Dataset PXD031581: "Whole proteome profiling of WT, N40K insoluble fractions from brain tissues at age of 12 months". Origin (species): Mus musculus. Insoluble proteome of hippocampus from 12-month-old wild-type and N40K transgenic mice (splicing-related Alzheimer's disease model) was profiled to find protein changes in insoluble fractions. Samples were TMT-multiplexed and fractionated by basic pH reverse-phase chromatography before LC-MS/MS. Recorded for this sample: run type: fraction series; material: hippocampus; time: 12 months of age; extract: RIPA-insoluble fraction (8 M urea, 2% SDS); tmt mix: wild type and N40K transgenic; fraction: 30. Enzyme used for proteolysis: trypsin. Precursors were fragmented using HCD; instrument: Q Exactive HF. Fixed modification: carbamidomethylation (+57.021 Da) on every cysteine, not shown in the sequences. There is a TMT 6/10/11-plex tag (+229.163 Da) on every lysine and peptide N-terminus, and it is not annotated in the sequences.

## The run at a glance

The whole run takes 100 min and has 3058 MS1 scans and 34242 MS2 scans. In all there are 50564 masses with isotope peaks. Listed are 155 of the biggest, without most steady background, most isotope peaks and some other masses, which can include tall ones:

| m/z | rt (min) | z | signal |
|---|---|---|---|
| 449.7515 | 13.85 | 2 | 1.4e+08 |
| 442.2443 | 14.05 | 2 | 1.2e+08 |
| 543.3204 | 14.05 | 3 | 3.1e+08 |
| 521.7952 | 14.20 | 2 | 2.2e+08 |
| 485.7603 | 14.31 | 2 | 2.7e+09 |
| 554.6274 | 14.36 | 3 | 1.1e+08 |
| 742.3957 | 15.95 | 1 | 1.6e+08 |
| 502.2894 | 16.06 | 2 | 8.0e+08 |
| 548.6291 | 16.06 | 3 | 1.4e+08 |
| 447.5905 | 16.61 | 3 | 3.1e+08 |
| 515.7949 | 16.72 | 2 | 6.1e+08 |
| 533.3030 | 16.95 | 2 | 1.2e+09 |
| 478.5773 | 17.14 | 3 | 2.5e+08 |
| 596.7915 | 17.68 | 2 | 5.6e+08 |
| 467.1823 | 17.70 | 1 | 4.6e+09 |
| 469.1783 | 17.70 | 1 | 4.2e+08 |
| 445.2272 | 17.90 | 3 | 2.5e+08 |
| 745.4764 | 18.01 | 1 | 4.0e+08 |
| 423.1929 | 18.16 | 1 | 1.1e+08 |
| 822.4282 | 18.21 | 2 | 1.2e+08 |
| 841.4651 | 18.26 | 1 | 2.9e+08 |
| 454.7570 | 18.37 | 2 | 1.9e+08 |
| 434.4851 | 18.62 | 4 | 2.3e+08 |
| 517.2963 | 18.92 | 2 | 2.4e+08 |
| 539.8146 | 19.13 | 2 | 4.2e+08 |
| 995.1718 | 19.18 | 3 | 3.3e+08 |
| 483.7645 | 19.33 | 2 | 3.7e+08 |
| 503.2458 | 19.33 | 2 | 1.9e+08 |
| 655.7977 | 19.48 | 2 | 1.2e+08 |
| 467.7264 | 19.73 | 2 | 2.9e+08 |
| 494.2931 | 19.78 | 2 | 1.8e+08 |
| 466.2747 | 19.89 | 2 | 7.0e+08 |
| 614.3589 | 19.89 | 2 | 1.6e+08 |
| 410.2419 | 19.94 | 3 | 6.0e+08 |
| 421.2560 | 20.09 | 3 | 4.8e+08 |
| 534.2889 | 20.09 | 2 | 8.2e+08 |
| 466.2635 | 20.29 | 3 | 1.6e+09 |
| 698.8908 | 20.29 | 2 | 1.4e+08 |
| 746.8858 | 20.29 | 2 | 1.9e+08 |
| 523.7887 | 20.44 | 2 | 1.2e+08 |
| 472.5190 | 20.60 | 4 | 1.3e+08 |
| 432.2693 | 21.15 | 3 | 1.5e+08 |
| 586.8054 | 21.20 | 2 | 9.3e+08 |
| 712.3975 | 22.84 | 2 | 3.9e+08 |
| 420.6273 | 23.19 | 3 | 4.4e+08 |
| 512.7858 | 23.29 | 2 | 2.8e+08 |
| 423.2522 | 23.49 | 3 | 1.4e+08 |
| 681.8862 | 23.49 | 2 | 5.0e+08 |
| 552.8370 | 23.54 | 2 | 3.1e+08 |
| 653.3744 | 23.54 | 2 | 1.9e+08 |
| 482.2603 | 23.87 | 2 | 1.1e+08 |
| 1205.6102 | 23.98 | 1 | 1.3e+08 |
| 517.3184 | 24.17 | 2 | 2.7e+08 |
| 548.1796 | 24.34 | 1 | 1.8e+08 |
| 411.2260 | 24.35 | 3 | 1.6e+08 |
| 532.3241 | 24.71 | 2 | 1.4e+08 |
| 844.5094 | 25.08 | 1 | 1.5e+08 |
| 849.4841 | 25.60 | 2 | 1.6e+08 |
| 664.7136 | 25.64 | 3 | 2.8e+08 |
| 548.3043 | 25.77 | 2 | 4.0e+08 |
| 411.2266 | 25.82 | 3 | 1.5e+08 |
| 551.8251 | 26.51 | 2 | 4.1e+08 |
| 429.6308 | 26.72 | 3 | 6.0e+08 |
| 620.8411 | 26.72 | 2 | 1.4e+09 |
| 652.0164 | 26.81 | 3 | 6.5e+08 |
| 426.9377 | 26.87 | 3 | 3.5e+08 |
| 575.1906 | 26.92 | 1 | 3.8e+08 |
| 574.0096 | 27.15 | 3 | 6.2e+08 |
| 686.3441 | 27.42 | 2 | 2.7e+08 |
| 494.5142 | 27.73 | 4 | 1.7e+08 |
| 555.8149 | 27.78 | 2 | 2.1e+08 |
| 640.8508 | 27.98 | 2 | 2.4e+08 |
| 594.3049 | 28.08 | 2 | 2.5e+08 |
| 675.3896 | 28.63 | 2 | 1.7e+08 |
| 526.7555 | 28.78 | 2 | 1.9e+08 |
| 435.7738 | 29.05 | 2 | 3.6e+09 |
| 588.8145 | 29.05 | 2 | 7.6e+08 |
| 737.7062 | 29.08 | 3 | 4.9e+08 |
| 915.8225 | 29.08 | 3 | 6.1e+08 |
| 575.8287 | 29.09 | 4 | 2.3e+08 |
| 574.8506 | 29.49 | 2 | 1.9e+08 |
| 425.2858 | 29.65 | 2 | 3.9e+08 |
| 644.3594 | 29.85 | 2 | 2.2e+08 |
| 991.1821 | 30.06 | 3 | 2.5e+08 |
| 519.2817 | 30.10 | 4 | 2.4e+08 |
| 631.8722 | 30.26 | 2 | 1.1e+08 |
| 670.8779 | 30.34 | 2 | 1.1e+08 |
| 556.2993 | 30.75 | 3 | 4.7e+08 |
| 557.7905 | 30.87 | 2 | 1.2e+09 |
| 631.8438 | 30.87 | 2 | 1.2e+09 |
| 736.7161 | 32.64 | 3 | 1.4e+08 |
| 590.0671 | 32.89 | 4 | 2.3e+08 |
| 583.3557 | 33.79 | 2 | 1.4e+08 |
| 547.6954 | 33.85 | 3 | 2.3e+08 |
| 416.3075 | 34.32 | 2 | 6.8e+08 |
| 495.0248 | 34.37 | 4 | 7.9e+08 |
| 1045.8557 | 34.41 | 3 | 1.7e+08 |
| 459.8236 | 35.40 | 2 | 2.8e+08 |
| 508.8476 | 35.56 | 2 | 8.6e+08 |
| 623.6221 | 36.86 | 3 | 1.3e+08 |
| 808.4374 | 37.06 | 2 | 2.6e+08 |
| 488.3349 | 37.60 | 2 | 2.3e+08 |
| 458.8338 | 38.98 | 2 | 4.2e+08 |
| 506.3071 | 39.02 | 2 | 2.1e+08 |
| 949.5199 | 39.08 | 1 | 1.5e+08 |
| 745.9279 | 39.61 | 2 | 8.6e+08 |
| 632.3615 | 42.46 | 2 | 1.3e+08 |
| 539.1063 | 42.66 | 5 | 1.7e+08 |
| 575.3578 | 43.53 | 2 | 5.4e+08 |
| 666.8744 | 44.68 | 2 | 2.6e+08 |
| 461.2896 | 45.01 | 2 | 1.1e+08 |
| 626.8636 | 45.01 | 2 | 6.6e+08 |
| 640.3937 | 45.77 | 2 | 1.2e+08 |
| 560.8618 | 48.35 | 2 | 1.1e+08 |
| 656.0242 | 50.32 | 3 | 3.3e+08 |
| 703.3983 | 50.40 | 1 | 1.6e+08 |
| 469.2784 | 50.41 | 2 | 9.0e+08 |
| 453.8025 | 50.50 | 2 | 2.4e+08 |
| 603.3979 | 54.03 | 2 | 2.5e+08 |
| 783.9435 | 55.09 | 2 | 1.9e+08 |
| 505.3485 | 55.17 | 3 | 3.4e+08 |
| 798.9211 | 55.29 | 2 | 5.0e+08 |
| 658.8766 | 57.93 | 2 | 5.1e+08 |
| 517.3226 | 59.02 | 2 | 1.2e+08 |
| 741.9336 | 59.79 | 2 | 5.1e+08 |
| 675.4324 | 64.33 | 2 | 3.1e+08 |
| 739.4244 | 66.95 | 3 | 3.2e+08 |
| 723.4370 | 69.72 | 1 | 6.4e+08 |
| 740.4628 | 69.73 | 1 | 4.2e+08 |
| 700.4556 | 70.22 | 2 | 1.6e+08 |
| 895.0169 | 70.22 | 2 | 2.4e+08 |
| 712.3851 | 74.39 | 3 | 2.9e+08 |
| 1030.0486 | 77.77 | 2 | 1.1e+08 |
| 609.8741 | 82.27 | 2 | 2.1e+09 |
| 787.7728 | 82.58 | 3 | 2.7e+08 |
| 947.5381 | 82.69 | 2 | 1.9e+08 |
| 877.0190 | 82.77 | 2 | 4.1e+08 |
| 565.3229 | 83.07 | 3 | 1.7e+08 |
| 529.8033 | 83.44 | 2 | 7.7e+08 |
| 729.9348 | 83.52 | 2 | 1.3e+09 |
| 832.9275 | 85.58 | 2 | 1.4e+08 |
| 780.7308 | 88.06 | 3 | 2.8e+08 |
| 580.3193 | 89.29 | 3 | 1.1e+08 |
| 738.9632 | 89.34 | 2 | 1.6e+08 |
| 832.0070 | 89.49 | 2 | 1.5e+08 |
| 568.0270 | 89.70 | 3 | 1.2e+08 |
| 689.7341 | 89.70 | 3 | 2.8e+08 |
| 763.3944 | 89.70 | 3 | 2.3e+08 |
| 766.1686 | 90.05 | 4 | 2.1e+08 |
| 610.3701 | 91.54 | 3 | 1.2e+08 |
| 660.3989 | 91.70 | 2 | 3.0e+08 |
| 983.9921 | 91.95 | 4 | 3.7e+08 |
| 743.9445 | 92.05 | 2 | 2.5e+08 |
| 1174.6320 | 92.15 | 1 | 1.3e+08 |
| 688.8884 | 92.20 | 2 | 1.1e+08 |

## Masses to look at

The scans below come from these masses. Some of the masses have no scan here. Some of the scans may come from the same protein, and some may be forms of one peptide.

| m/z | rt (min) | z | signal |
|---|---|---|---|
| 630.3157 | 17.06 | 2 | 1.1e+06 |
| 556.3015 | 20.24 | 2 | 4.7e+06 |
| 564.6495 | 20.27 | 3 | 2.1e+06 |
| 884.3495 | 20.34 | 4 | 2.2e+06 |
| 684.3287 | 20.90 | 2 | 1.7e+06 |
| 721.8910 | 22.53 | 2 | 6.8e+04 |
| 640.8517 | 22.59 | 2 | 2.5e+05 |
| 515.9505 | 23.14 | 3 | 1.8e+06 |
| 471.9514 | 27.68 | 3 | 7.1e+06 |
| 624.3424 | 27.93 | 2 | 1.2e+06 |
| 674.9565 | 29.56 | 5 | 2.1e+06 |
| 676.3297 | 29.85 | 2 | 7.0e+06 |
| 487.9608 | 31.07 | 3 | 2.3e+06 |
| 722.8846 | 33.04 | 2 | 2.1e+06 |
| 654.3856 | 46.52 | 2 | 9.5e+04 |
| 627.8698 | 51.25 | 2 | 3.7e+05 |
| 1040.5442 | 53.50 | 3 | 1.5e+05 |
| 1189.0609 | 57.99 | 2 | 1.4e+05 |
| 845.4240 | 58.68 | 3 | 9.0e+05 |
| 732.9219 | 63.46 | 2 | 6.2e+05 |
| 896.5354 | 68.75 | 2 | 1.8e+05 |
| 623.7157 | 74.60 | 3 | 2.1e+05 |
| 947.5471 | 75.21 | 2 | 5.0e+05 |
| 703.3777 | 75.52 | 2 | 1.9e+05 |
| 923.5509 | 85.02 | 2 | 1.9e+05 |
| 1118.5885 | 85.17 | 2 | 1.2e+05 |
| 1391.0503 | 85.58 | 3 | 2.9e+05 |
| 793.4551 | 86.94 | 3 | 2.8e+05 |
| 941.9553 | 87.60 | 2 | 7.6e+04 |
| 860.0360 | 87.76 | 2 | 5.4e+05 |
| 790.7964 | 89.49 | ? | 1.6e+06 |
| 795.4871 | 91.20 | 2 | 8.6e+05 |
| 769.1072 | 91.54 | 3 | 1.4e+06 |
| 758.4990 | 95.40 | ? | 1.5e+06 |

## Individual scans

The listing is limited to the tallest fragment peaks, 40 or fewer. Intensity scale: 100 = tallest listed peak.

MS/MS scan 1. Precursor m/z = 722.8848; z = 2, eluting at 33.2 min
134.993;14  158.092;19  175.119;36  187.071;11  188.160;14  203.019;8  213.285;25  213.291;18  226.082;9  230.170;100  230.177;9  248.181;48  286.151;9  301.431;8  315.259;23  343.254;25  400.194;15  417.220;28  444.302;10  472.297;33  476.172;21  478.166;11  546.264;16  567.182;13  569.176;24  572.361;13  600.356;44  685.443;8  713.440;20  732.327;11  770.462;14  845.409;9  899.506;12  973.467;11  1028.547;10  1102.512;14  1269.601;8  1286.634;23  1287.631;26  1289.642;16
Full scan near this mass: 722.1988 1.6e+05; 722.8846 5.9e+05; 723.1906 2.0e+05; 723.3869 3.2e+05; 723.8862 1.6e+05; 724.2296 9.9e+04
Hits:
#1 LEQLGEENQR 0.99
Protein: Disks large homolog 5 (Dlg5, E9Q9R9)
Identified fragments:
158.092 → y1-NH3
175.119 → y1
187.071 → internal-GE
230.170 → intact tag
286.151 → y2-NH3
315.259 → a1
343.254 → b1
400.194 → y3-NH3
417.220 → y3
444.302 → a2
472.297 → b2
546.264 → y4
572.361 → a3
600.356 → b3
685.443 → a4
713.440 → b4
732.327 → y6
770.462 → b5
845.409 → y7
899.506 → b6
973.467 → y8
1028.547 → b7
1102.512 → y9

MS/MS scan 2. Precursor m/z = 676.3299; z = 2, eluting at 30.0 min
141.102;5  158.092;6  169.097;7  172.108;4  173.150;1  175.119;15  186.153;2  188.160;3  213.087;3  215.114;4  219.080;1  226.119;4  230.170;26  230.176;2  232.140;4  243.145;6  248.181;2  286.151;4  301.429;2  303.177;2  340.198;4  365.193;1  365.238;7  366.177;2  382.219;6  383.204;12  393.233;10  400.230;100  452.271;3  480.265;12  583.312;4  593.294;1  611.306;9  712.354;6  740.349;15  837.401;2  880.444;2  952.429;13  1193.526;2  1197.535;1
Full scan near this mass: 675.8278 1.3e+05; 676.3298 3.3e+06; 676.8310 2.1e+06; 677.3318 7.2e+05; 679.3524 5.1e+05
Hits:
#1 YSMEPDPAGR 0.99
Protein: Gamma-aminobutyric acid type B receptor subunit 2 (Gabbr2, Q80T41)
Identified fragments:
141.102 → internal-PA-CO
158.092 → y1-NH3
169.097 → internal-PA
175.119 → y1
213.087 → internal-PD
215.114 → y2-NH3
219.080 → internal-SM
226.119 → internal-PAG
230.170 → intact tag
232.140 → y2
286.151 → y3-NH3
303.177 → y3
365.238 → a1
382.219 → y4-H2O
383.204 → y4-NH3
393.233 → b1
400.230 → y4
452.271 → a2
480.265 → b2
583.312 → a3
593.294 → b3-H2O
611.306 → b3
712.354 → a4
740.349 → b4
837.401 → b5
952.429 → b6

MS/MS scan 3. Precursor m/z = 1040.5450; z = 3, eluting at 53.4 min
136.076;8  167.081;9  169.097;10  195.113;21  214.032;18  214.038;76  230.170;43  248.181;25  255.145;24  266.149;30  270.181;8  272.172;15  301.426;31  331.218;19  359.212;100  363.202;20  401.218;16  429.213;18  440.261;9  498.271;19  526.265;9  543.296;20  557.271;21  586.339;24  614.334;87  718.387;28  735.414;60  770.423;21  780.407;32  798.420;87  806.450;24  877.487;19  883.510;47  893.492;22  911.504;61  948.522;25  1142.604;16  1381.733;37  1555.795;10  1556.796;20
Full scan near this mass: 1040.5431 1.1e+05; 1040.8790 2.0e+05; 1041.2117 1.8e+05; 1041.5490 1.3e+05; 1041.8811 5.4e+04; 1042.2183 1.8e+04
Hits:
#1 EPSAPSIPPPAYQSSPAAGHAAAPPTPAPR 0.90
Protein: Programmed cell death 6-interacting protein (Pdcd6ip, Q9WU78)
Identified fragments:
136.076 → Imm-Y
169.097 → internal-AP
195.113 → internal-PP
230.170 → intact tag
255.145 → y2-NH3
266.149 → internal-PPA
272.172 → y2
331.218 → a1
359.212 → b1
363.202 → internal-PPPA
429.213 → internal-PPAY
440.261 → y4
526.265 → internal-PPPAY
543.296 → b3
557.271 → internal-PPAYQ
586.339 → a4
614.334 → b4
718.387 → y7-NH3
735.414 → y7
770.423 → a6
780.407 → b6-H2O
798.420 → b6
806.450 → y8
877.487 → y9
883.510 → a7
893.492 → b7-H2O
911.504 → b7
948.522 → y10
1142.604 → y12
1381.733 → y15
1555.795 → y17

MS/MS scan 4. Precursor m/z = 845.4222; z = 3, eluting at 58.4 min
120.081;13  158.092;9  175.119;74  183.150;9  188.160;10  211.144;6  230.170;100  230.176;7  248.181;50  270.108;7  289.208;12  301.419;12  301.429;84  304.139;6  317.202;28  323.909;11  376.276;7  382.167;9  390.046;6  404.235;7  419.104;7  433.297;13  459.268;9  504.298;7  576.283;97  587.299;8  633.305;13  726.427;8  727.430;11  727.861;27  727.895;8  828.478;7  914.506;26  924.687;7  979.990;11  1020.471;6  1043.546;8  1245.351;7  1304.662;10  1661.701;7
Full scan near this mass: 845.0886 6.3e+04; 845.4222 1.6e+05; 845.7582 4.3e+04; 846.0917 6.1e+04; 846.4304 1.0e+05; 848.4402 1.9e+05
Hits:
#1 SSGDGPDLRDNFESTGPLANVR with an M+1 precursor 0.90
Protein: Nitric oxide synthase 1 (Nos1, Q9Z0J4)
Identified fragments:
120.081 → Imm-F
158.092 → y1-NH3
175.119 → y1
183.150 → internal-PL-CO
211.144 → internal-PL
230.170 → intact tag
270.108 → internal-DGP
289.208 → a1
317.202 → b1
404.235 → b2
459.268 → y4
576.283 → b4
587.299 → y11-NH3++
633.305 → b5
726.427 → y7
727.430 → y7 M+1
914.506 → y9
1043.546 → y10
1304.662 → y12

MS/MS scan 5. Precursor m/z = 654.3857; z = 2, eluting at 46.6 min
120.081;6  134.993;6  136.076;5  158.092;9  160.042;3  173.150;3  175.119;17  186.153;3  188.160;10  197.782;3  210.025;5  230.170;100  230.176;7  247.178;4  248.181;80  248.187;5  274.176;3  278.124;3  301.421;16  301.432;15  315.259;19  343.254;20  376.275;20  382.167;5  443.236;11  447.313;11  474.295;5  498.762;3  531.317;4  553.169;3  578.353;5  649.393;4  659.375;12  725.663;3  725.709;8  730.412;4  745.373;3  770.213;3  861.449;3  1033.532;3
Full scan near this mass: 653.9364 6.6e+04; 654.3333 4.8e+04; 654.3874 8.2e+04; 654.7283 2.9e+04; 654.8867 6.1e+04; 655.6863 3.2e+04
Hits:
#1 LMGQAMAK 0.99
Protein: Nitric oxide synthase 1 (Nos1, Q9Z0J4)
Identified fragments:
230.170 → intact tag
315.259 → a1
343.254 → b1
376.275 → y1
447.313 → y2
474.295 → b2
531.317 → b3
578.353 → y3
649.393 → y4
659.375 → b4
730.412 → b5
861.449 → b6

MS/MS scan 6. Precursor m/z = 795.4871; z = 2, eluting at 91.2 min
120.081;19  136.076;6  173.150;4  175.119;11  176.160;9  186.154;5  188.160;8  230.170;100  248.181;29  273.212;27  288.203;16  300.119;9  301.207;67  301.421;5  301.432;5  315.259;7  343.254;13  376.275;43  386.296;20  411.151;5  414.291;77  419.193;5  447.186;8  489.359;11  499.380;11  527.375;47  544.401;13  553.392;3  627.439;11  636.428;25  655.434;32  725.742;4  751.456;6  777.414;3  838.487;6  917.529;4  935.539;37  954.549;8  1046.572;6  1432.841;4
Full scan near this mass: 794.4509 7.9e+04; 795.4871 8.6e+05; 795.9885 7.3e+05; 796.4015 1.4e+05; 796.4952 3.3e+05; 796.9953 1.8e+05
Hits:
#1 ALLQPSDFLK 0.99
Protein: Pleckstrin homology domain-containing family G member 5 (Plekhg5, Q66T02)
Identified fragments:
120.081 → Imm-F
230.170 → intact tag
273.212 → a1
300.119 → internal-PSD
301.207 → b1
376.275 → y1
386.296 → a2
414.291 → b2
447.186 → internal-PSDF
489.359 → y2
499.380 → a3
527.375 → b3
627.439 → a4
636.428 → y3
655.434 → b4
751.456 → y4
838.487 → y5
917.529 → y6-H2O
935.539 → y6
954.549 → b7
1046.572 → y7-NH3

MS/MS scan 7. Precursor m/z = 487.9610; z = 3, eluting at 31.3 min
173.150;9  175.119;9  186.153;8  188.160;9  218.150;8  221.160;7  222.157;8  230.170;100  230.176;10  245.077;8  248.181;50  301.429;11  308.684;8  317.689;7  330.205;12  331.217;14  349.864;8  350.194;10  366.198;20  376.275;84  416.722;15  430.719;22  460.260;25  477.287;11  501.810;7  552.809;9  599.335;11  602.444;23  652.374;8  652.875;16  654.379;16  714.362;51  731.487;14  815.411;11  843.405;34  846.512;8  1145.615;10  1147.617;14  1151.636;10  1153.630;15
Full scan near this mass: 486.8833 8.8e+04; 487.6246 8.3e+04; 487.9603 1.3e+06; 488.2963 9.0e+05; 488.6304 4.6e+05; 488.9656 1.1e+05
Hits:
#1 TERDELLK 0.99
Protein: Programmed cell death 6-interacting protein (Pdcd6ip, Q9WU78)
Identified fragments:
230.170 → intact tag
245.077 → internal-DE
308.684 → b3++
331.217 → b1
366.198 → b4++
376.275 → y1
430.719 → b5++
460.260 → b2
501.810 → y6++
599.335 → b3-NH3
602.444 → y3
714.362 → b4-NH3
731.487 → y4
843.405 → b5-NH3
846.512 → y5

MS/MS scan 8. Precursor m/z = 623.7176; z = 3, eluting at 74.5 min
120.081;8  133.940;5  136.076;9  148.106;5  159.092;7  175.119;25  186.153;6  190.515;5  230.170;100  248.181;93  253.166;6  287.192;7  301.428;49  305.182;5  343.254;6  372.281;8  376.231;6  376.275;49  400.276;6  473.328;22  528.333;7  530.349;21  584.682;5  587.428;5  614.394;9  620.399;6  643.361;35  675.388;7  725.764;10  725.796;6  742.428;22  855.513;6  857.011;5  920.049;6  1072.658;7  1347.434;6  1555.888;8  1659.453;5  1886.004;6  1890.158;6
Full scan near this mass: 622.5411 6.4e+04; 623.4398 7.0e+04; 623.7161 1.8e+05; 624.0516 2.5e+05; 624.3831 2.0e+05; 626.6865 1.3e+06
Hits:
#1 GLQDVLRTNLGPK 0.99
Protein: T-complex protein 1 subunit zeta (Cct6a, P80317)
Identified fragments:
230.170 → intact tag
287.192 → b1
372.281 → a2
376.275 → y1
400.276 → b2
473.328 → y2
528.333 → b3
530.349 → y3
643.361 → b4
742.428 → b5
855.513 → b6

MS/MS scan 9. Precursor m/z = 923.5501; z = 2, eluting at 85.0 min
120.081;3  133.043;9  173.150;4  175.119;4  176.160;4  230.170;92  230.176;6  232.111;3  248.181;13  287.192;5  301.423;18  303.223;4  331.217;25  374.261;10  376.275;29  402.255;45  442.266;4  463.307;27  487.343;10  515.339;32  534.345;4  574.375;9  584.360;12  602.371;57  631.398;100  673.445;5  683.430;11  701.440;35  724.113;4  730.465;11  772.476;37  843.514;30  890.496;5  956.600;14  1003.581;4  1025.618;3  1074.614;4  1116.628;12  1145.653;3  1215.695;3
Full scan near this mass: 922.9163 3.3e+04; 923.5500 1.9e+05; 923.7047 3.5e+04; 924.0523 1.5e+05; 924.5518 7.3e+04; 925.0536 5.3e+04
Hits:
#1 TALSVAALCVPASK 0.99
Protein: Ankyrin repeat domain 50 (Ankrd50, F7BE84)
Identified fragments:
133.043 → Imm-C(cam)
230.170 → intact tag
303.223 → a1
331.217 → b1
374.261 → a2
376.275 → y1
402.255 → b2
463.307 → y2
487.343 → a3
515.339 → b3
534.345 → y3
574.375 → a4
584.360 → b4-H2O
602.371 → b4
631.398 → y4
673.445 → a5
683.430 → b5-H2O
701.440 → b5
730.465 → y5
772.476 → b6
843.514 → b7
890.496 → y6
956.600 → b8
1003.581 → y7
1074.614 → y8
1116.628 → b9
1145.653 → y9
1215.695 → b10

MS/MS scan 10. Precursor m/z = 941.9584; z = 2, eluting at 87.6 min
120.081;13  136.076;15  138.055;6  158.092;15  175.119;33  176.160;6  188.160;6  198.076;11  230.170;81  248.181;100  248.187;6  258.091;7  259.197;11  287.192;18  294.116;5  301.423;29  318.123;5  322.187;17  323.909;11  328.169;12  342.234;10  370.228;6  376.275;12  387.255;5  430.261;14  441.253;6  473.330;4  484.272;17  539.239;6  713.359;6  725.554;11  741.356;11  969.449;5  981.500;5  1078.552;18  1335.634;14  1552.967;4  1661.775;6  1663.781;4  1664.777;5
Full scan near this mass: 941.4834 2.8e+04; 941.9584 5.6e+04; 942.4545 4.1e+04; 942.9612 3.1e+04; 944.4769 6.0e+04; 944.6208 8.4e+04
Hits:
#1 GM[Oxidation]NPCPMVLVFGCR 0.90
Protein: Nitric oxide synthase 1 (Nos1, Q9Z0J4)
Identified fragments:
120.081 → Imm-F
158.092 → y1-NH3
175.119 → y1
230.170 → intact tag
259.197 → a1
287.192 → b1
318.123 → y2-NH3
328.169 → internal-PMV
370.228 → b2-CH4SO
441.253 → internal-PMVL
484.272 → b3-CH4SO
539.239 → y4
741.356 → b5-CH4SO
969.449 → b7-CH4SO
981.500 → y8
1078.552 → y9
1335.634 → y11

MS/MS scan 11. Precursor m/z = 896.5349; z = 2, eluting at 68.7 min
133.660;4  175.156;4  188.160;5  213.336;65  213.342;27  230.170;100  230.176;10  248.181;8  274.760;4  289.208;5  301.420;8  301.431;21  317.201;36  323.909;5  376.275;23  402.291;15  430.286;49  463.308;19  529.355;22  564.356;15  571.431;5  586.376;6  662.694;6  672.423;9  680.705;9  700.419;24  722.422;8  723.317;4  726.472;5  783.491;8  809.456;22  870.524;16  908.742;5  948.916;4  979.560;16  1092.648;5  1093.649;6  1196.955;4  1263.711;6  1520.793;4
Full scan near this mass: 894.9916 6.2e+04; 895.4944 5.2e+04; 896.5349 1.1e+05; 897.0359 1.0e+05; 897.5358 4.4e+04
Hits:
#1 SLVGNLGISGTTSK 0.99
Protein: Clathrin coat assembly protein AP180 (Snap91, Q61548)
Identified fragments:
230.170 → intact tag
289.208 → a1
317.201 → b1
376.275 → y1
402.291 → a2
430.286 → b2
463.308 → y2
529.355 → b3
564.356 → y3
586.376 → b4
672.423 → a5
700.419 → b5
722.422 → y5
809.456 → y6
870.524 → b7
979.560 → y8
1092.648 → y9
1093.649 → y9 M+1
1263.711 → y11

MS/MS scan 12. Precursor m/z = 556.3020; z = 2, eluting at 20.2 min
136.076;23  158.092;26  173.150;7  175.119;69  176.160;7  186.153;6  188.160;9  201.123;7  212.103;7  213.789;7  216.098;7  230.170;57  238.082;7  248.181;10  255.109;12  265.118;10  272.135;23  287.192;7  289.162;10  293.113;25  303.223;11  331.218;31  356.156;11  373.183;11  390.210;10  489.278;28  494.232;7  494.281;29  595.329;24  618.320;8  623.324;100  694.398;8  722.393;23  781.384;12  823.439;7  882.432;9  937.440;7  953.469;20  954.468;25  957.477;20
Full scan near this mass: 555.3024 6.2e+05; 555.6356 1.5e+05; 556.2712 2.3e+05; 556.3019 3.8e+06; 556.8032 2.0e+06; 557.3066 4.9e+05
Hits:
#1 TYEVTNR 0.99
Protein: Nitric oxide synthase 1 (Nos1, Q9Z0J4)
Identified fragments:
136.076 → Imm-Y
158.092 → y1-NH3
175.119 → y1
201.123 → internal-VT
216.098 → internal-TN
230.170 → intact tag
265.118 → internal-YE-CO
272.135 → y2-NH3
289.162 → y2
293.113 → internal-YE
303.223 → a1
331.218 → b1
373.183 → y3-NH3
390.210 → y3
489.278 → y4
494.281 → b2
595.329 → a3
618.320 → y5
623.324 → b3
694.398 → a4
722.393 → b4
781.384 → y6
823.439 → b5

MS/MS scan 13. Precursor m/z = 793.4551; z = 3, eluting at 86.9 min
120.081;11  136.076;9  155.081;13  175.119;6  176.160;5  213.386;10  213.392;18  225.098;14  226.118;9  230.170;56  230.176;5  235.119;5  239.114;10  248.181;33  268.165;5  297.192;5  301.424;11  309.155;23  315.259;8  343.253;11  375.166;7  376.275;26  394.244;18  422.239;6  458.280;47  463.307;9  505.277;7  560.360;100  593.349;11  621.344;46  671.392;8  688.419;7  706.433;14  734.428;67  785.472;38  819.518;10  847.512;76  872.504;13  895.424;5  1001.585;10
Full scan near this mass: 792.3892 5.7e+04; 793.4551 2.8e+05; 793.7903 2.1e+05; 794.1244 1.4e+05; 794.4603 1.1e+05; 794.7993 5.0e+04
Hits:
#1 IDYLLPGPGLTHSPQPSK 0.99
Protein: Disks large homolog 5 (Dlg5, E9Q9R9)
Identified fragments:
136.076 → Imm-Y
155.081 → internal-PG
225.098 → internal-HS
226.118 → internal-PQ
230.170 → intact tag
239.114 → internal-TH
268.165 → internal-LPG
309.155 → internal-PGPG
315.259 → a1
343.253 → b1
376.275 → y1
422.239 → internal-PGPGL
458.280 → b2
463.307 → y2
560.360 → y3
593.349 → a3
621.344 → b3
671.392 → y4-NH3
688.419 → y4
706.433 → a4
734.428 → b4
785.472 → y5
819.518 → a5
847.512 → b5
872.504 → y6
1001.585 → b7

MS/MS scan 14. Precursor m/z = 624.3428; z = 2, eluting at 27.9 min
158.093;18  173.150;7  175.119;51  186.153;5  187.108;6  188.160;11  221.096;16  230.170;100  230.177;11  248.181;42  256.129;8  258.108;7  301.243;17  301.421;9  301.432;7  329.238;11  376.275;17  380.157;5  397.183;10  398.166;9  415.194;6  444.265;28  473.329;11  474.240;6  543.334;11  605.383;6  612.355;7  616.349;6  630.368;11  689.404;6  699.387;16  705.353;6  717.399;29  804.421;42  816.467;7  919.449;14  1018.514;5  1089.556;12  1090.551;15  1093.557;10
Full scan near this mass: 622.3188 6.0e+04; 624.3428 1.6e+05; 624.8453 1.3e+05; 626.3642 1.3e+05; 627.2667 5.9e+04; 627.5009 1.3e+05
Hits:
#1 VDVSSVQER 0.99
Protein: Transmembrane protein 151B (Tmem151b, Q68FE7)
Identified fragments:
158.093 → y1-NH3
175.119 → y1
187.108 → internal-VS
230.170 → intact tag
258.108 → internal-QE
301.243 → a1
329.238 → b1
415.194 → y3-NH3
444.265 → b2
543.334 → b3
612.355 → b4-H2O
630.368 → b4
689.404 → a5
699.387 → b5-H2O
705.353 → y6
717.399 → b5
804.421 → y7
816.467 → b6
919.449 → y8

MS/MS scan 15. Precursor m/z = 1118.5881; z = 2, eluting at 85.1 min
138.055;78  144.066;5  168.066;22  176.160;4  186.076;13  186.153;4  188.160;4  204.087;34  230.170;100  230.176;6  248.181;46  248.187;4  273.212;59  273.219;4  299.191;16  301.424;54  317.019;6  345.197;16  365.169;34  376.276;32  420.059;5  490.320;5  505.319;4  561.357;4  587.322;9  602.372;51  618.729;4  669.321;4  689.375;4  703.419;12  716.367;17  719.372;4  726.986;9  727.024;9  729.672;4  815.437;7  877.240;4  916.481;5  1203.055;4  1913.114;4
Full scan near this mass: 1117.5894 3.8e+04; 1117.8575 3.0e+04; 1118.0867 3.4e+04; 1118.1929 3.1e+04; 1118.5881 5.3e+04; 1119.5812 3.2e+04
Hits:
#1 DLEEVTMQLQDTPEK with an M+2 precursor 0.98
Protein: Gamma-aminobutyric acid type B receptor subunit 2 (Gabbr2, Q80T41)
Identified fragments:
230.170 → intact tag
345.197 → b1
376.276 → y1
505.319 → y2
587.322 → b3
602.372 → y3
703.419 → y4
716.367 → b4
815.437 → b5
916.481 → b6

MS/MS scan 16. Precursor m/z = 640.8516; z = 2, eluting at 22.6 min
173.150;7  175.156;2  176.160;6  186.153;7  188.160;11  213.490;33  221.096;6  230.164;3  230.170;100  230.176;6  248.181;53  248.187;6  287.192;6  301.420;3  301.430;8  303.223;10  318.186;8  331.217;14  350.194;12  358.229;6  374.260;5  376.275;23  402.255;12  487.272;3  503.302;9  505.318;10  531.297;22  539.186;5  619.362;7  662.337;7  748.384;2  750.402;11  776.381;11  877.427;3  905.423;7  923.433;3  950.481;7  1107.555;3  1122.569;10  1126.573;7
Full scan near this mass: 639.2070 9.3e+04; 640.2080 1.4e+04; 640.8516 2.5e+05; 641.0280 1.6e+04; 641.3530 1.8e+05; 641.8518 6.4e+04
Hits:
#1 TAEMNEK 0.99
Protein: SWI/SNF-related matrix-associated actin-dependent regulator of chromatin subfamily A member 5 (Smarca5, Q91ZW3)
Identified fragments:
230.170 → intact tag
303.223 → a1
331.217 → b1
374.260 → a2
376.275 → y1
402.255 → b2
503.302 → a3
505.318 → y2
531.297 → b3
619.362 → y3
662.337 → b4
748.384 → a5
750.402 → y4
776.381 → b5
877.427 → a6
905.423 → b6
950.481 → y6

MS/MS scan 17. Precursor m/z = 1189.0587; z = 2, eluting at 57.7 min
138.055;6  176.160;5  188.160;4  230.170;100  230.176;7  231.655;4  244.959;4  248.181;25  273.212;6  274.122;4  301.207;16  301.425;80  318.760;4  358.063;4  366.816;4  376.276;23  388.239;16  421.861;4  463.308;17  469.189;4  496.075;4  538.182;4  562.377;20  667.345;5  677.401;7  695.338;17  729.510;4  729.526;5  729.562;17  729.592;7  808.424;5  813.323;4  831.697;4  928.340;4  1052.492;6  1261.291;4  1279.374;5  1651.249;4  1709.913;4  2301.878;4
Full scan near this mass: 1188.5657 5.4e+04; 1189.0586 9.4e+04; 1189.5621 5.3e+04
Hits:
#1 ASFCLEDTECQEDVSK with an M+1 precursor 0.95
Protein: Lysyl oxidase homolog 3 (Loxl3, Q9Z175)
Identified fragments:
230.170 → intact tag
273.212 → a1
301.207 → b1
376.276 → y1
388.239 → b2
463.308 → y2
562.377 → y3
667.345 → a4
677.401 → y4
695.338 → b4
808.424 → b5
1052.492 → b7

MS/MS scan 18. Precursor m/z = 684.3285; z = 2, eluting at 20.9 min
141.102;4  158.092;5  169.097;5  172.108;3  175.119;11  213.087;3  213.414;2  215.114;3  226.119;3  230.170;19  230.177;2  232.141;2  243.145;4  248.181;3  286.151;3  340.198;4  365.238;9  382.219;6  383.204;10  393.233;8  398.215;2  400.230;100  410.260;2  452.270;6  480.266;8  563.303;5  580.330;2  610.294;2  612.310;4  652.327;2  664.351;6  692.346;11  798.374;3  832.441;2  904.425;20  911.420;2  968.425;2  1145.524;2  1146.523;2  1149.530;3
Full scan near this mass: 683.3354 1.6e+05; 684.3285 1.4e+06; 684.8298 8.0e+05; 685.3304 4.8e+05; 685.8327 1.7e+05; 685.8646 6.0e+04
Relative to scan 2, this peptide measures about 16.00 Da heavier. The peaks in common include scan 2's b1, b2, y1, y2 and y4. Moved by the same mass: that scan's b6 to 968.425.
Hits:
#1 YSM[Oxidation]EPDPAGR 0.99
Protein: Gamma-aminobutyric acid type B receptor subunit 2 (Gabbr2, Q80T41)
Identified fragments:
141.102 → internal-PA-CO
158.092 → y1-NH3
169.097 → internal-PA
175.119 → y1
213.087 → internal-PD
215.114 → y2-NH3
226.119 → internal-PAG
230.170 → intact tag
232.141 → y2
286.151 → y3-NH3
365.238 → a1
382.219 → y4-H2O
383.204 → y4-NH3
393.233 → b1
400.230 → y4
452.270 → a2
480.266 → b2
563.303 → b3-CH4SO
612.310 → y6
652.327 → precursor-CH4SO++
692.346 → b4-CH4SO
904.425 → b6-CH4SO
911.420 → y9-CH4SO
968.425 → b6

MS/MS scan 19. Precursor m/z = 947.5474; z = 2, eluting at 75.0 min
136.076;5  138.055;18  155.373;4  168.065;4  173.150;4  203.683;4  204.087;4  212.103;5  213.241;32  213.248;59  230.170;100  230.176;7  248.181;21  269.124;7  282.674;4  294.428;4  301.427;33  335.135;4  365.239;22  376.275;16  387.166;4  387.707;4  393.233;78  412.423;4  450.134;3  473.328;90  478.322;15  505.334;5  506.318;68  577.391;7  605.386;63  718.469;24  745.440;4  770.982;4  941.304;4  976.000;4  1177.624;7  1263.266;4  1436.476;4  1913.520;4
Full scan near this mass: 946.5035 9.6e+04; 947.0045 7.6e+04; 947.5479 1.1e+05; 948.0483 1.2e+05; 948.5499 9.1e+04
Hits:
#1 YIVLPNGYSGQPK 0.99
Protein: Cytosolic carboxypeptidase 6 (Agbl4, Q09LZ8)
Identified fragments:
136.076 → Imm-Y
212.103 → internal-PN
230.170 → intact tag
269.124 → internal-PNG
335.135 → internal-NGY
365.239 → a1
376.275 → y1
393.233 → b1
473.328 → y2
478.322 → a2
506.318 → b2
577.391 → a3
605.386 → b3
718.469 → b4
745.440 → y5

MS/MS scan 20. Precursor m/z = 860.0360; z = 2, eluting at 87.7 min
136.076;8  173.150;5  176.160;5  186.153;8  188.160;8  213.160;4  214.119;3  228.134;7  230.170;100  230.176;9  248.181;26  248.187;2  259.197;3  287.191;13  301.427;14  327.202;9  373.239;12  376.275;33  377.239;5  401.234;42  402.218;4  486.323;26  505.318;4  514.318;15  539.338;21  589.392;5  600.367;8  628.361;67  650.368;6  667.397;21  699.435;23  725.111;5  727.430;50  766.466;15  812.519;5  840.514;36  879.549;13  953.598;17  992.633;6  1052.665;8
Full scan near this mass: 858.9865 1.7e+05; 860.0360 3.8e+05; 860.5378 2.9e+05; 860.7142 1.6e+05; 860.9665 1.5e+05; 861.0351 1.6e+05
Hits:
#1 GNINVILVQYK 0.99
Protein: Interleukin-1 receptor accessory protein (Il1rap, Q61730)
Identified fragments:
136.076 → Imm-Y
213.160 → internal-VI
214.119 → internal-NV
228.134 → internal-NI
230.170 → intact tag
259.197 → a1
287.191 → b1
327.202 → internal-INV
373.239 → a2
376.275 → y1
401.234 → b2
486.323 → a3
514.318 → b3
539.338 → y2
600.367 → a4
628.361 → b4
650.368 → y3-NH3
667.397 → y3
699.435 → a5
727.430 → b5
766.466 → y4
812.519 → a6
840.514 → b6
879.549 → y5
953.598 → b7
992.633 → y6
1052.665 → b8

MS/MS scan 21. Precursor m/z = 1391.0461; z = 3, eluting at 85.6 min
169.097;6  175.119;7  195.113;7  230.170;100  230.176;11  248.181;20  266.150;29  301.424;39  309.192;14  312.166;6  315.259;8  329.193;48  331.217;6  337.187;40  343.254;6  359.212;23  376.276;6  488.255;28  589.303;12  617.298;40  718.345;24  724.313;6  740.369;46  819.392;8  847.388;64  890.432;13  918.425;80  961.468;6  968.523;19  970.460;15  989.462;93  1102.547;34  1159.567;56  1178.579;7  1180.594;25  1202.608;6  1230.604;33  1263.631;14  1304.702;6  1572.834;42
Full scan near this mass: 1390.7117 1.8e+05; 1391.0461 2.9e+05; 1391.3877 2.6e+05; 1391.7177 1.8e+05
Hits:
#1 EEETEAAIGAPPAAPEGPETKPVLM[Oxidation]PLTEGPGAEGPR with an M+1 precursor 0.35
#2 EEETEAAIGAP[Oxidation]PAAPEGPETKPVLMPLTEGPGAEGPR with an M+1 precursor 0.10
#3 EEETEAAIGAPP[Oxidation]AAPEGPETKPVLMPLTEGPGAEGPR with an M+1 precursor 0.10
#4 EEETEAAIGAPPAAPEGPETKP[Oxidation]VLMPLTEGPGAEGPR with an M+1 precursor 0.10
These differ only in where the modification sits.
Protein: Transcription intermediary factor 1-beta (Trim28, Q62318), if the peptide is right
Identified fragments (first sequence):
169.097 → internal-AP
175.119 → y1
195.113 → internal-PP
230.170 → intact tag
266.150 → internal-APP
312.166 → y3-NH3
329.193 → y3
331.217 → a1
337.187 → internal-APPA
359.212 → b1
488.255 → b2
589.303 → a3
617.298 → b3
718.345 → b4
740.369 → y8
819.392 → a5
847.388 → b5
890.432 → a6
918.425 → b6
961.468 → a7
970.460 → y10
989.462 → b7
1102.547 → b8
1159.567 → b9
1180.594 → y12
1202.608 → a10
1230.604 → b10
1263.631 → y13-CH4SO
1572.834 → y16-CH4SO

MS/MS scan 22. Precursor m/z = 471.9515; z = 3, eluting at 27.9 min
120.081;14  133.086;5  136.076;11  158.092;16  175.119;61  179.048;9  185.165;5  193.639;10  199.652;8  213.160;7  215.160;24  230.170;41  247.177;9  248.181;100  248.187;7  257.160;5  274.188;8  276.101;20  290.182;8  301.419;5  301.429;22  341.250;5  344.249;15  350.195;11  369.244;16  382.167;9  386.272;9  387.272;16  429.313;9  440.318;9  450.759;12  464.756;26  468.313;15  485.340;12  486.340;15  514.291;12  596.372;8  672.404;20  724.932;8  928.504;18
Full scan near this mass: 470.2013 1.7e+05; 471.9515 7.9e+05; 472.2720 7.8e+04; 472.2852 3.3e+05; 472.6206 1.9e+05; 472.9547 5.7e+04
Hits:
#1 RVQEGEVLVR 0.99
Protein: Isoform 2 of Hyccin 2 (Hycc2, Q8C729-2)
Identified fragments:
158.092 → y1-NH3
175.119 → y1
193.639 → b1++
230.170 → intact tag
257.160 → y2-NH3
274.188 → y2
386.272 → b1
387.272 → y3
464.756 → b6++
468.313 → b2-NH3
485.340 → b2
486.340 → y4
514.291 → b7++
596.372 → b3-NH3
672.404 → y6
928.504 → b6

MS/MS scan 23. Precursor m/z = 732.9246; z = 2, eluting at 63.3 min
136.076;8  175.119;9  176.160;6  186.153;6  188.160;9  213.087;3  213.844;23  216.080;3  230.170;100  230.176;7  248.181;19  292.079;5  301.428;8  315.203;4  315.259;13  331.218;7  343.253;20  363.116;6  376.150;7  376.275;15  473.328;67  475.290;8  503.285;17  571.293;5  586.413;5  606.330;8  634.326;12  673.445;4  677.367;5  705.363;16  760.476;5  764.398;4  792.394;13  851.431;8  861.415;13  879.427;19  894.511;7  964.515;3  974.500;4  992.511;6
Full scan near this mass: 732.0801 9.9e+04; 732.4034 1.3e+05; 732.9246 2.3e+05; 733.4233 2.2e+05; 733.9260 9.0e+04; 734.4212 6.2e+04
Hits:
#1 LCMASSLPK 0.90
Protein: Ras-specific guanine nucleotide-releasing factor 1 (Rasgrf1, P27671)
Identified fragments:
230.170 → intact tag
292.079 → internal-CM
315.259 → a1
343.253 → b1
363.116 → internal-CMA
376.275 → y1
473.328 → y2
475.290 → a2
503.285 → b2
586.413 → y3
606.330 → a3
634.326 → b3
673.445 → y4
677.367 → a4
705.363 → b4
760.476 → y5
764.398 → a5
792.394 → b5
851.431 → a6
861.415 → b6-H2O
879.427 → b6
964.515 → a7
974.500 → b7-H2O
992.511 → b7

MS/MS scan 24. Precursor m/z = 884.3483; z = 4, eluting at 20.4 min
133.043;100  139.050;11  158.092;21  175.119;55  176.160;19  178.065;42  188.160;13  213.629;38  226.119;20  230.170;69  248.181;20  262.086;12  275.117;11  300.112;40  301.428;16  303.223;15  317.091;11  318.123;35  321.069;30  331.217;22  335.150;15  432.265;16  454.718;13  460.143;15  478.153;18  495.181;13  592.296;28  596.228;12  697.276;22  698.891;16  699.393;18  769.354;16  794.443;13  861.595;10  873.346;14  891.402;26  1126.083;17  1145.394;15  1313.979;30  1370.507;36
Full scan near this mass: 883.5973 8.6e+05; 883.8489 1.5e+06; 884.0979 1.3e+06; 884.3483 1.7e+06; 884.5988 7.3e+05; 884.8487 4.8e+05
Hits: unidentified

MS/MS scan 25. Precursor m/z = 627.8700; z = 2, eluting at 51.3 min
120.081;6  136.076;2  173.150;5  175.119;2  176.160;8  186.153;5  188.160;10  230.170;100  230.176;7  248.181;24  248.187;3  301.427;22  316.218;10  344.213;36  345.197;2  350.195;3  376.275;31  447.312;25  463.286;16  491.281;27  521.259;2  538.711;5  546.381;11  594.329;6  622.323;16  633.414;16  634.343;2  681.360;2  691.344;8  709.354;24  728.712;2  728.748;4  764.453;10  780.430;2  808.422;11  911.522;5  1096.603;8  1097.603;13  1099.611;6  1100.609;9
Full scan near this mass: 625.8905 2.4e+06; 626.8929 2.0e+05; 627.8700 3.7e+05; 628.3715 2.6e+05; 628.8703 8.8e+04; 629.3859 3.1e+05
Hits:
#1 NFMSVAK 0.99
Protein: MOB kinase activator 1A (Mob1a, Q921Y0) (or a close relative)
Identified fragments:
120.081 → Imm-F
230.170 → intact tag
316.218 → a1
344.213 → b1
376.275 → y1
447.312 → y2
463.286 → a2
491.281 → b2
546.381 → y3
594.329 → a3
622.323 → b3
633.414 → y4
681.360 → a4
691.344 → b4-H2O
709.354 → b4
764.453 → y5
780.430 → a5
808.422 → b5
911.522 → y6

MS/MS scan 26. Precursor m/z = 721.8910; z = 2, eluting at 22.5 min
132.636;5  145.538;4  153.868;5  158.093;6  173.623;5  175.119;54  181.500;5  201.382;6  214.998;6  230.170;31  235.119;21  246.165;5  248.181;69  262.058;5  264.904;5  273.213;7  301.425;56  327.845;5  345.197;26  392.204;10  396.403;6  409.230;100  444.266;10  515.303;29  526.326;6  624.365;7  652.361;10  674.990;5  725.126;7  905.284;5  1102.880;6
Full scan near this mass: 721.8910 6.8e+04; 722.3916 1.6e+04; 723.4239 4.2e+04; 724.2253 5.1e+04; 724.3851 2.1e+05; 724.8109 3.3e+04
Hits:
#1 DVAHLGPDPHR 0.98
Protein: Dihydropyrimidinase-related protein 2 (Dpysl2, A0AAQ4VMY7)
Identified fragments:
158.093 → y1-NH3
175.119 → y1
230.170 → intact tag
235.119 → internal-PH
345.197 → b1
392.204 → y3-NH3
409.230 → y3
444.266 → b2
515.303 → b3
624.365 → a4
652.361 → b4

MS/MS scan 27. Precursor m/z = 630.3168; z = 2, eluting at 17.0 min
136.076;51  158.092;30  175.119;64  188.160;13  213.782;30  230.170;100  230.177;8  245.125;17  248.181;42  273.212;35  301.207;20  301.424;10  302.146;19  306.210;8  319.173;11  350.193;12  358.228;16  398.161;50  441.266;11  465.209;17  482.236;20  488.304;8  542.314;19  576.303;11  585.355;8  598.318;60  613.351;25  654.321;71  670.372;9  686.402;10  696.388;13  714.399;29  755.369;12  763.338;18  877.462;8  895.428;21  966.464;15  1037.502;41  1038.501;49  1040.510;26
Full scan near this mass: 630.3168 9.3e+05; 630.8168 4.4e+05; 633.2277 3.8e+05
Hits:
#1 AGM[Oxidation]TATYGSR 0.99
Protein: Plakophilin-2 (Pkp2, Q9CQ73)
Identified fragments:
136.076 → Imm-Y
158.092 → y1-NH3
175.119 → y1
230.170 → intact tag
245.125 → y2-NH3
273.212 → a1
301.207 → b1
302.146 → y3-NH3
319.173 → y3
358.228 → b2
441.266 → b3-CH4SO
465.209 → y4-NH3
482.236 → y4
542.314 → b4-CH4SO
598.318 → precursor-CH4SO++
613.351 → b5-CH4SO
654.321 → y6
714.399 → b6-CH4SO
755.369 → y7
877.462 → b7-CH4SO
895.428 → y9-CH4SO

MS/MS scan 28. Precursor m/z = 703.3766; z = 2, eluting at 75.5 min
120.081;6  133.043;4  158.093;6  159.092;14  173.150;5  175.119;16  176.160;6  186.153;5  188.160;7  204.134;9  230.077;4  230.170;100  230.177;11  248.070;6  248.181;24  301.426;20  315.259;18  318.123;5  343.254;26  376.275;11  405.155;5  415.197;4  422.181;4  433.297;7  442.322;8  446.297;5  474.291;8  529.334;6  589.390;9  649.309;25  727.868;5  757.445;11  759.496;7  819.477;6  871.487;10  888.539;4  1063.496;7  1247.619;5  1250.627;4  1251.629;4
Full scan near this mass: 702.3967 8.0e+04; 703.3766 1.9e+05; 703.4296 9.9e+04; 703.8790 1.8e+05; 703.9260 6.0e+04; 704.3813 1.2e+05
Hits:
#1 IWLDNLSCR 0.99
Protein: Lysyl oxidase homolog 3 (Loxl3, Q9Z175)
Identified fragments:
133.043 → Imm-C(cam)
158.093 → y1-NH3
159.092 → Imm-W
175.119 → y1
230.170 → intact tag
315.259 → a1
318.123 → y2-NH3
343.254 → b1
405.155 → y3-NH3
415.197 → internal-WLD
422.181 → y3
529.334 → b2
649.309 → y5
757.445 → b4
871.487 → b5
1063.496 → y8

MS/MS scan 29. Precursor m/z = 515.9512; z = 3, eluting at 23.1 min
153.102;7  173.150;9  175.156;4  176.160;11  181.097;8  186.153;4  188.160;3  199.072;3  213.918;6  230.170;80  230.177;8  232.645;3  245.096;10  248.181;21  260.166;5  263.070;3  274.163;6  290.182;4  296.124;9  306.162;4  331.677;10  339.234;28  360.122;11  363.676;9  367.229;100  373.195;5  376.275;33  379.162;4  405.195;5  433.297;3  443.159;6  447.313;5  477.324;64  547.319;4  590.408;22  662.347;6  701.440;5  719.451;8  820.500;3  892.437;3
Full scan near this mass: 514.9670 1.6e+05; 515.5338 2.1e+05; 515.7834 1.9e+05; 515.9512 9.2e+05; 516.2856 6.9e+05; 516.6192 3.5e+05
Hits:
#1 HPM[Oxidation]DTEITK 0.99
Protein: AP-2 complex subunit alpha-2 (Ap2a2, P17427)
Identified fragments:
230.170 → intact tag
232.645 → b2++
245.096 → internal-PM[Oxidation]
263.070 → internal-M[Oxidation]D
306.162 → b3++
339.234 → a1
360.122 → internal-PM[Oxidation]D
363.676 → b4++
367.229 → b1
376.275 → y1
405.195 → b5-H2O++
477.324 → y2
547.319 → b3-CH4SO
590.408 → y3
662.347 → b4-CH4SO
701.440 → y4-H2O
719.451 → y4
820.500 → y5
892.437 → b6-CH4SO

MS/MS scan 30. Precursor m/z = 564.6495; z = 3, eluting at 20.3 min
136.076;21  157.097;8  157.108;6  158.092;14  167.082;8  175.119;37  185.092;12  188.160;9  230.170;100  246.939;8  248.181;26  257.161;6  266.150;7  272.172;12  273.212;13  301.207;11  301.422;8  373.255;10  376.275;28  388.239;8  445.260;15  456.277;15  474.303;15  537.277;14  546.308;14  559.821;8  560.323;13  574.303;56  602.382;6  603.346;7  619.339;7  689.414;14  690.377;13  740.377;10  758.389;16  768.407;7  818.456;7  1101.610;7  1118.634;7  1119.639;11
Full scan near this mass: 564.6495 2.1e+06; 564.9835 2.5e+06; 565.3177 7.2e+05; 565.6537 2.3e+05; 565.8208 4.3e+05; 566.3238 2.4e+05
Hits:
#1 ASGEPSVESSRK 0.99
Protein: Dihydropyrimidinase-related protein 2 (Dpysl2, A0AAQ4VMY7)
Identified fragments:
230.170 → intact tag
273.212 → a1
301.207 → b1
376.275 → y1
388.239 → b2
445.260 → b3
546.308 → a4
559.821 → y8++
574.303 → b4
602.382 → y3-NH3
689.414 → y4-NH3
740.377 → b6-H2O
758.389 → b6
818.456 → y5-NH3
1101.610 → y8-NH3
1118.634 → y8

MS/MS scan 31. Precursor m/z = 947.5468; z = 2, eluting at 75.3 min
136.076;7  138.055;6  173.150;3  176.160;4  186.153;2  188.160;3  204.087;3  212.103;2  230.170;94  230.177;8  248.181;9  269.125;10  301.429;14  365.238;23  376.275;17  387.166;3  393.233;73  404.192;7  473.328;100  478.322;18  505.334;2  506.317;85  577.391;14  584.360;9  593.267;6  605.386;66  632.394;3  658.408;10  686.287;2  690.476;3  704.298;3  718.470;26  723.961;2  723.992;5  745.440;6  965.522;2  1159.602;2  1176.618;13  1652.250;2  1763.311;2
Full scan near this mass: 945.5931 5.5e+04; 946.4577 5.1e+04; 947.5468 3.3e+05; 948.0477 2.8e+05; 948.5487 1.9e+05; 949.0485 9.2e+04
The same precursor as scan 19 and at about the same time. Recurring here: that scan's b1, b2, b3, b4, y1, y2 and y5.
Hits:
#1 YIVLPNGYSGQPK 0.99
Protein: Cytosolic carboxypeptidase 6 (Agbl4, Q09LZ8)
Identified fragments:
136.076 → Imm-Y
212.103 → internal-PN
230.170 → intact tag
269.125 → internal-PNG
365.238 → a1
376.275 → y1
393.233 → b1
473.328 → y2
478.322 → a2
506.317 → b2
577.391 → a3
584.360 → y3-NH3
605.386 → b3
658.408 → y4
690.476 → a4
718.470 → b4
745.440 → y5
965.522 → y7
1159.602 → y9-NH3
1176.618 → y9

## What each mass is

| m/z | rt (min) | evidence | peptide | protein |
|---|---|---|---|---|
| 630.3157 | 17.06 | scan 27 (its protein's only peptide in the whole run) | AGM[Oxidation]TATYGSR | Pkp2 (rests on one peptide) |
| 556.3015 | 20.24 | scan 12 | TYEVTNR | Nos1 |
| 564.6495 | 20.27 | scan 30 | ASGEPSVESSRK | Dpysl2 |
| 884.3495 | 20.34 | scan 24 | not assigned | - |
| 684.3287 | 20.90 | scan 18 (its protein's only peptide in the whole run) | YSM[Oxidation]EPDPAGR | Gabbr2 (rests on one peptide) |
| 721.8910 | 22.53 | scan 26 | DVAHLGPDPHR | Dpysl2 |
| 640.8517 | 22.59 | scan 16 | TAEMNEK | Smarca5 |
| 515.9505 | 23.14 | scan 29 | HPM[Oxidation]DTEITK | Ap2a2 |
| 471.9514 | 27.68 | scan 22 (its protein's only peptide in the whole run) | RVQEGEVLVR | Hycc2 (rests on one peptide) |
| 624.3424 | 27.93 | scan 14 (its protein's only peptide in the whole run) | VDVSSVQER | Tmem151b (rests on one peptide) |
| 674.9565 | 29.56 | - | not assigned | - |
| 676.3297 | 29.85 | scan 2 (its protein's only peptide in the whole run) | YSMEPDPAGR | Gabbr2 (rests on one peptide) |
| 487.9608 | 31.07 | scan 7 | TERDELLK | Pdcd6ip |
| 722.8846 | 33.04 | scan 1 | LEQLGEENQR | Dlg5 |
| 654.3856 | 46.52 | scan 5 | LMGQAMAK | Nos1 |
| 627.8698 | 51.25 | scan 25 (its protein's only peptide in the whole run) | NFMSVAK | Mob1a (or a close relative) (rests on one peptide) |
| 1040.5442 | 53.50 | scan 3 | EPSAPSIPPPAYQSSPAAGHAAAPPTPAPR | Pdcd6ip |
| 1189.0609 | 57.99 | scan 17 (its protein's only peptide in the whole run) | ASFCLEDTECQEDVSK with an M+1 precursor | Loxl3 (rests on one peptide) |
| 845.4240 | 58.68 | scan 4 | SSGDGPDLRDNFESTGPLANVR with an M+1 precursor | Nos1 |
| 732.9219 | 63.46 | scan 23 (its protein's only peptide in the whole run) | LCMASSLPK | Rasgrf1 (rests on one peptide) |
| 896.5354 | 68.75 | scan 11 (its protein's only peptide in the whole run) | SLVGNLGISGTTSK | Snap91 (rests on one peptide) |
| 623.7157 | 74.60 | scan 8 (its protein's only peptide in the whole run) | GLQDVLRTNLGPK | Cct6a (rests on one peptide) |
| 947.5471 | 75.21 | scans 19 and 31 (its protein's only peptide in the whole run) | YIVLPNGYSGQPK | Agbl4 (rests on one peptide) |
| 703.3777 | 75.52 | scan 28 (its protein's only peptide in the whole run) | IWLDNLSCR | Loxl3 (rests on one peptide) |
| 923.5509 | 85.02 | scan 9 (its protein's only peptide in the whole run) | TALSVAALCVPASK | Ankrd50 (rests on one peptide) |
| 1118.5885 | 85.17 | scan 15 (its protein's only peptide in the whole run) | DLEEVTMQLQDTPEK with an M+2 precursor | Gabbr2 (rests on one peptide) |
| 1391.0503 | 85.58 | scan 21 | EEETEAAIGAPPAAPEGPETKPVLM[Oxidation]PLTEGPGAEGPR with an M+1 precursor (only a guess) | Trim28, if the peptide is right |
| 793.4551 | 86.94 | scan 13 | IDYLLPGPGLTHSPQPSK | Dlg5 |
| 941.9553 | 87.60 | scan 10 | GM[Oxidation]NPCPMVLVFGCR | Nos1 |
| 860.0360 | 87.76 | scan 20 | GNINVILVQYK | Il1rap |
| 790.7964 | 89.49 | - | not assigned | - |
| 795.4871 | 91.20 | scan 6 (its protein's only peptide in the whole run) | ALLQPSDFLK | Plekhg5 (rests on one peptide) |
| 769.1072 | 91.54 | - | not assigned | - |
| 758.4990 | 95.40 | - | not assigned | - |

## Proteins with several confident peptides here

- Scans 1 and 13: 2 peptides of Disks large homolog 5 (Dlg5, E9Q9R9). These scans cover residues 338-347 and 988-1005 of its 1921 residues.
- Scans 2, 15 and 18: 2 peptides of Gamma-aminobutyric acid type B receptor subunit 2 (Gabbr2, Q80T41). These scans cover residues 627-636 and 807-821 of its 940 residues.
- Scans 3 and 7: 2 peptides of Programmed cell death 6-interacting protein (Pdcd6ip, Q9WU78). These scans cover residues 700-707 and 716-745 of its 869 residues.
- Scans 4, 5, 10 and 12: 4 peptides of Nitric oxide synthase 1 (Nos1, Q9Z0J4). These scans cover residues 744-751, 857-878, 1271-1284 and 1401-1407 of its 1429 residues.
- Scans 17 and 28: 2 peptides of Lysyl oxidase homolog 3 (Loxl3, Q9Z175). These scans cover residues 108-116 and 636-651 of its 754 residues.
- Scans 26 and 30: 2 peptides of Dihydropyrimidinase-related protein 2 (Dpysl2, A0AAQ4VMY7). These scans cover residues 70-80 and 85-96 of its 673 residues.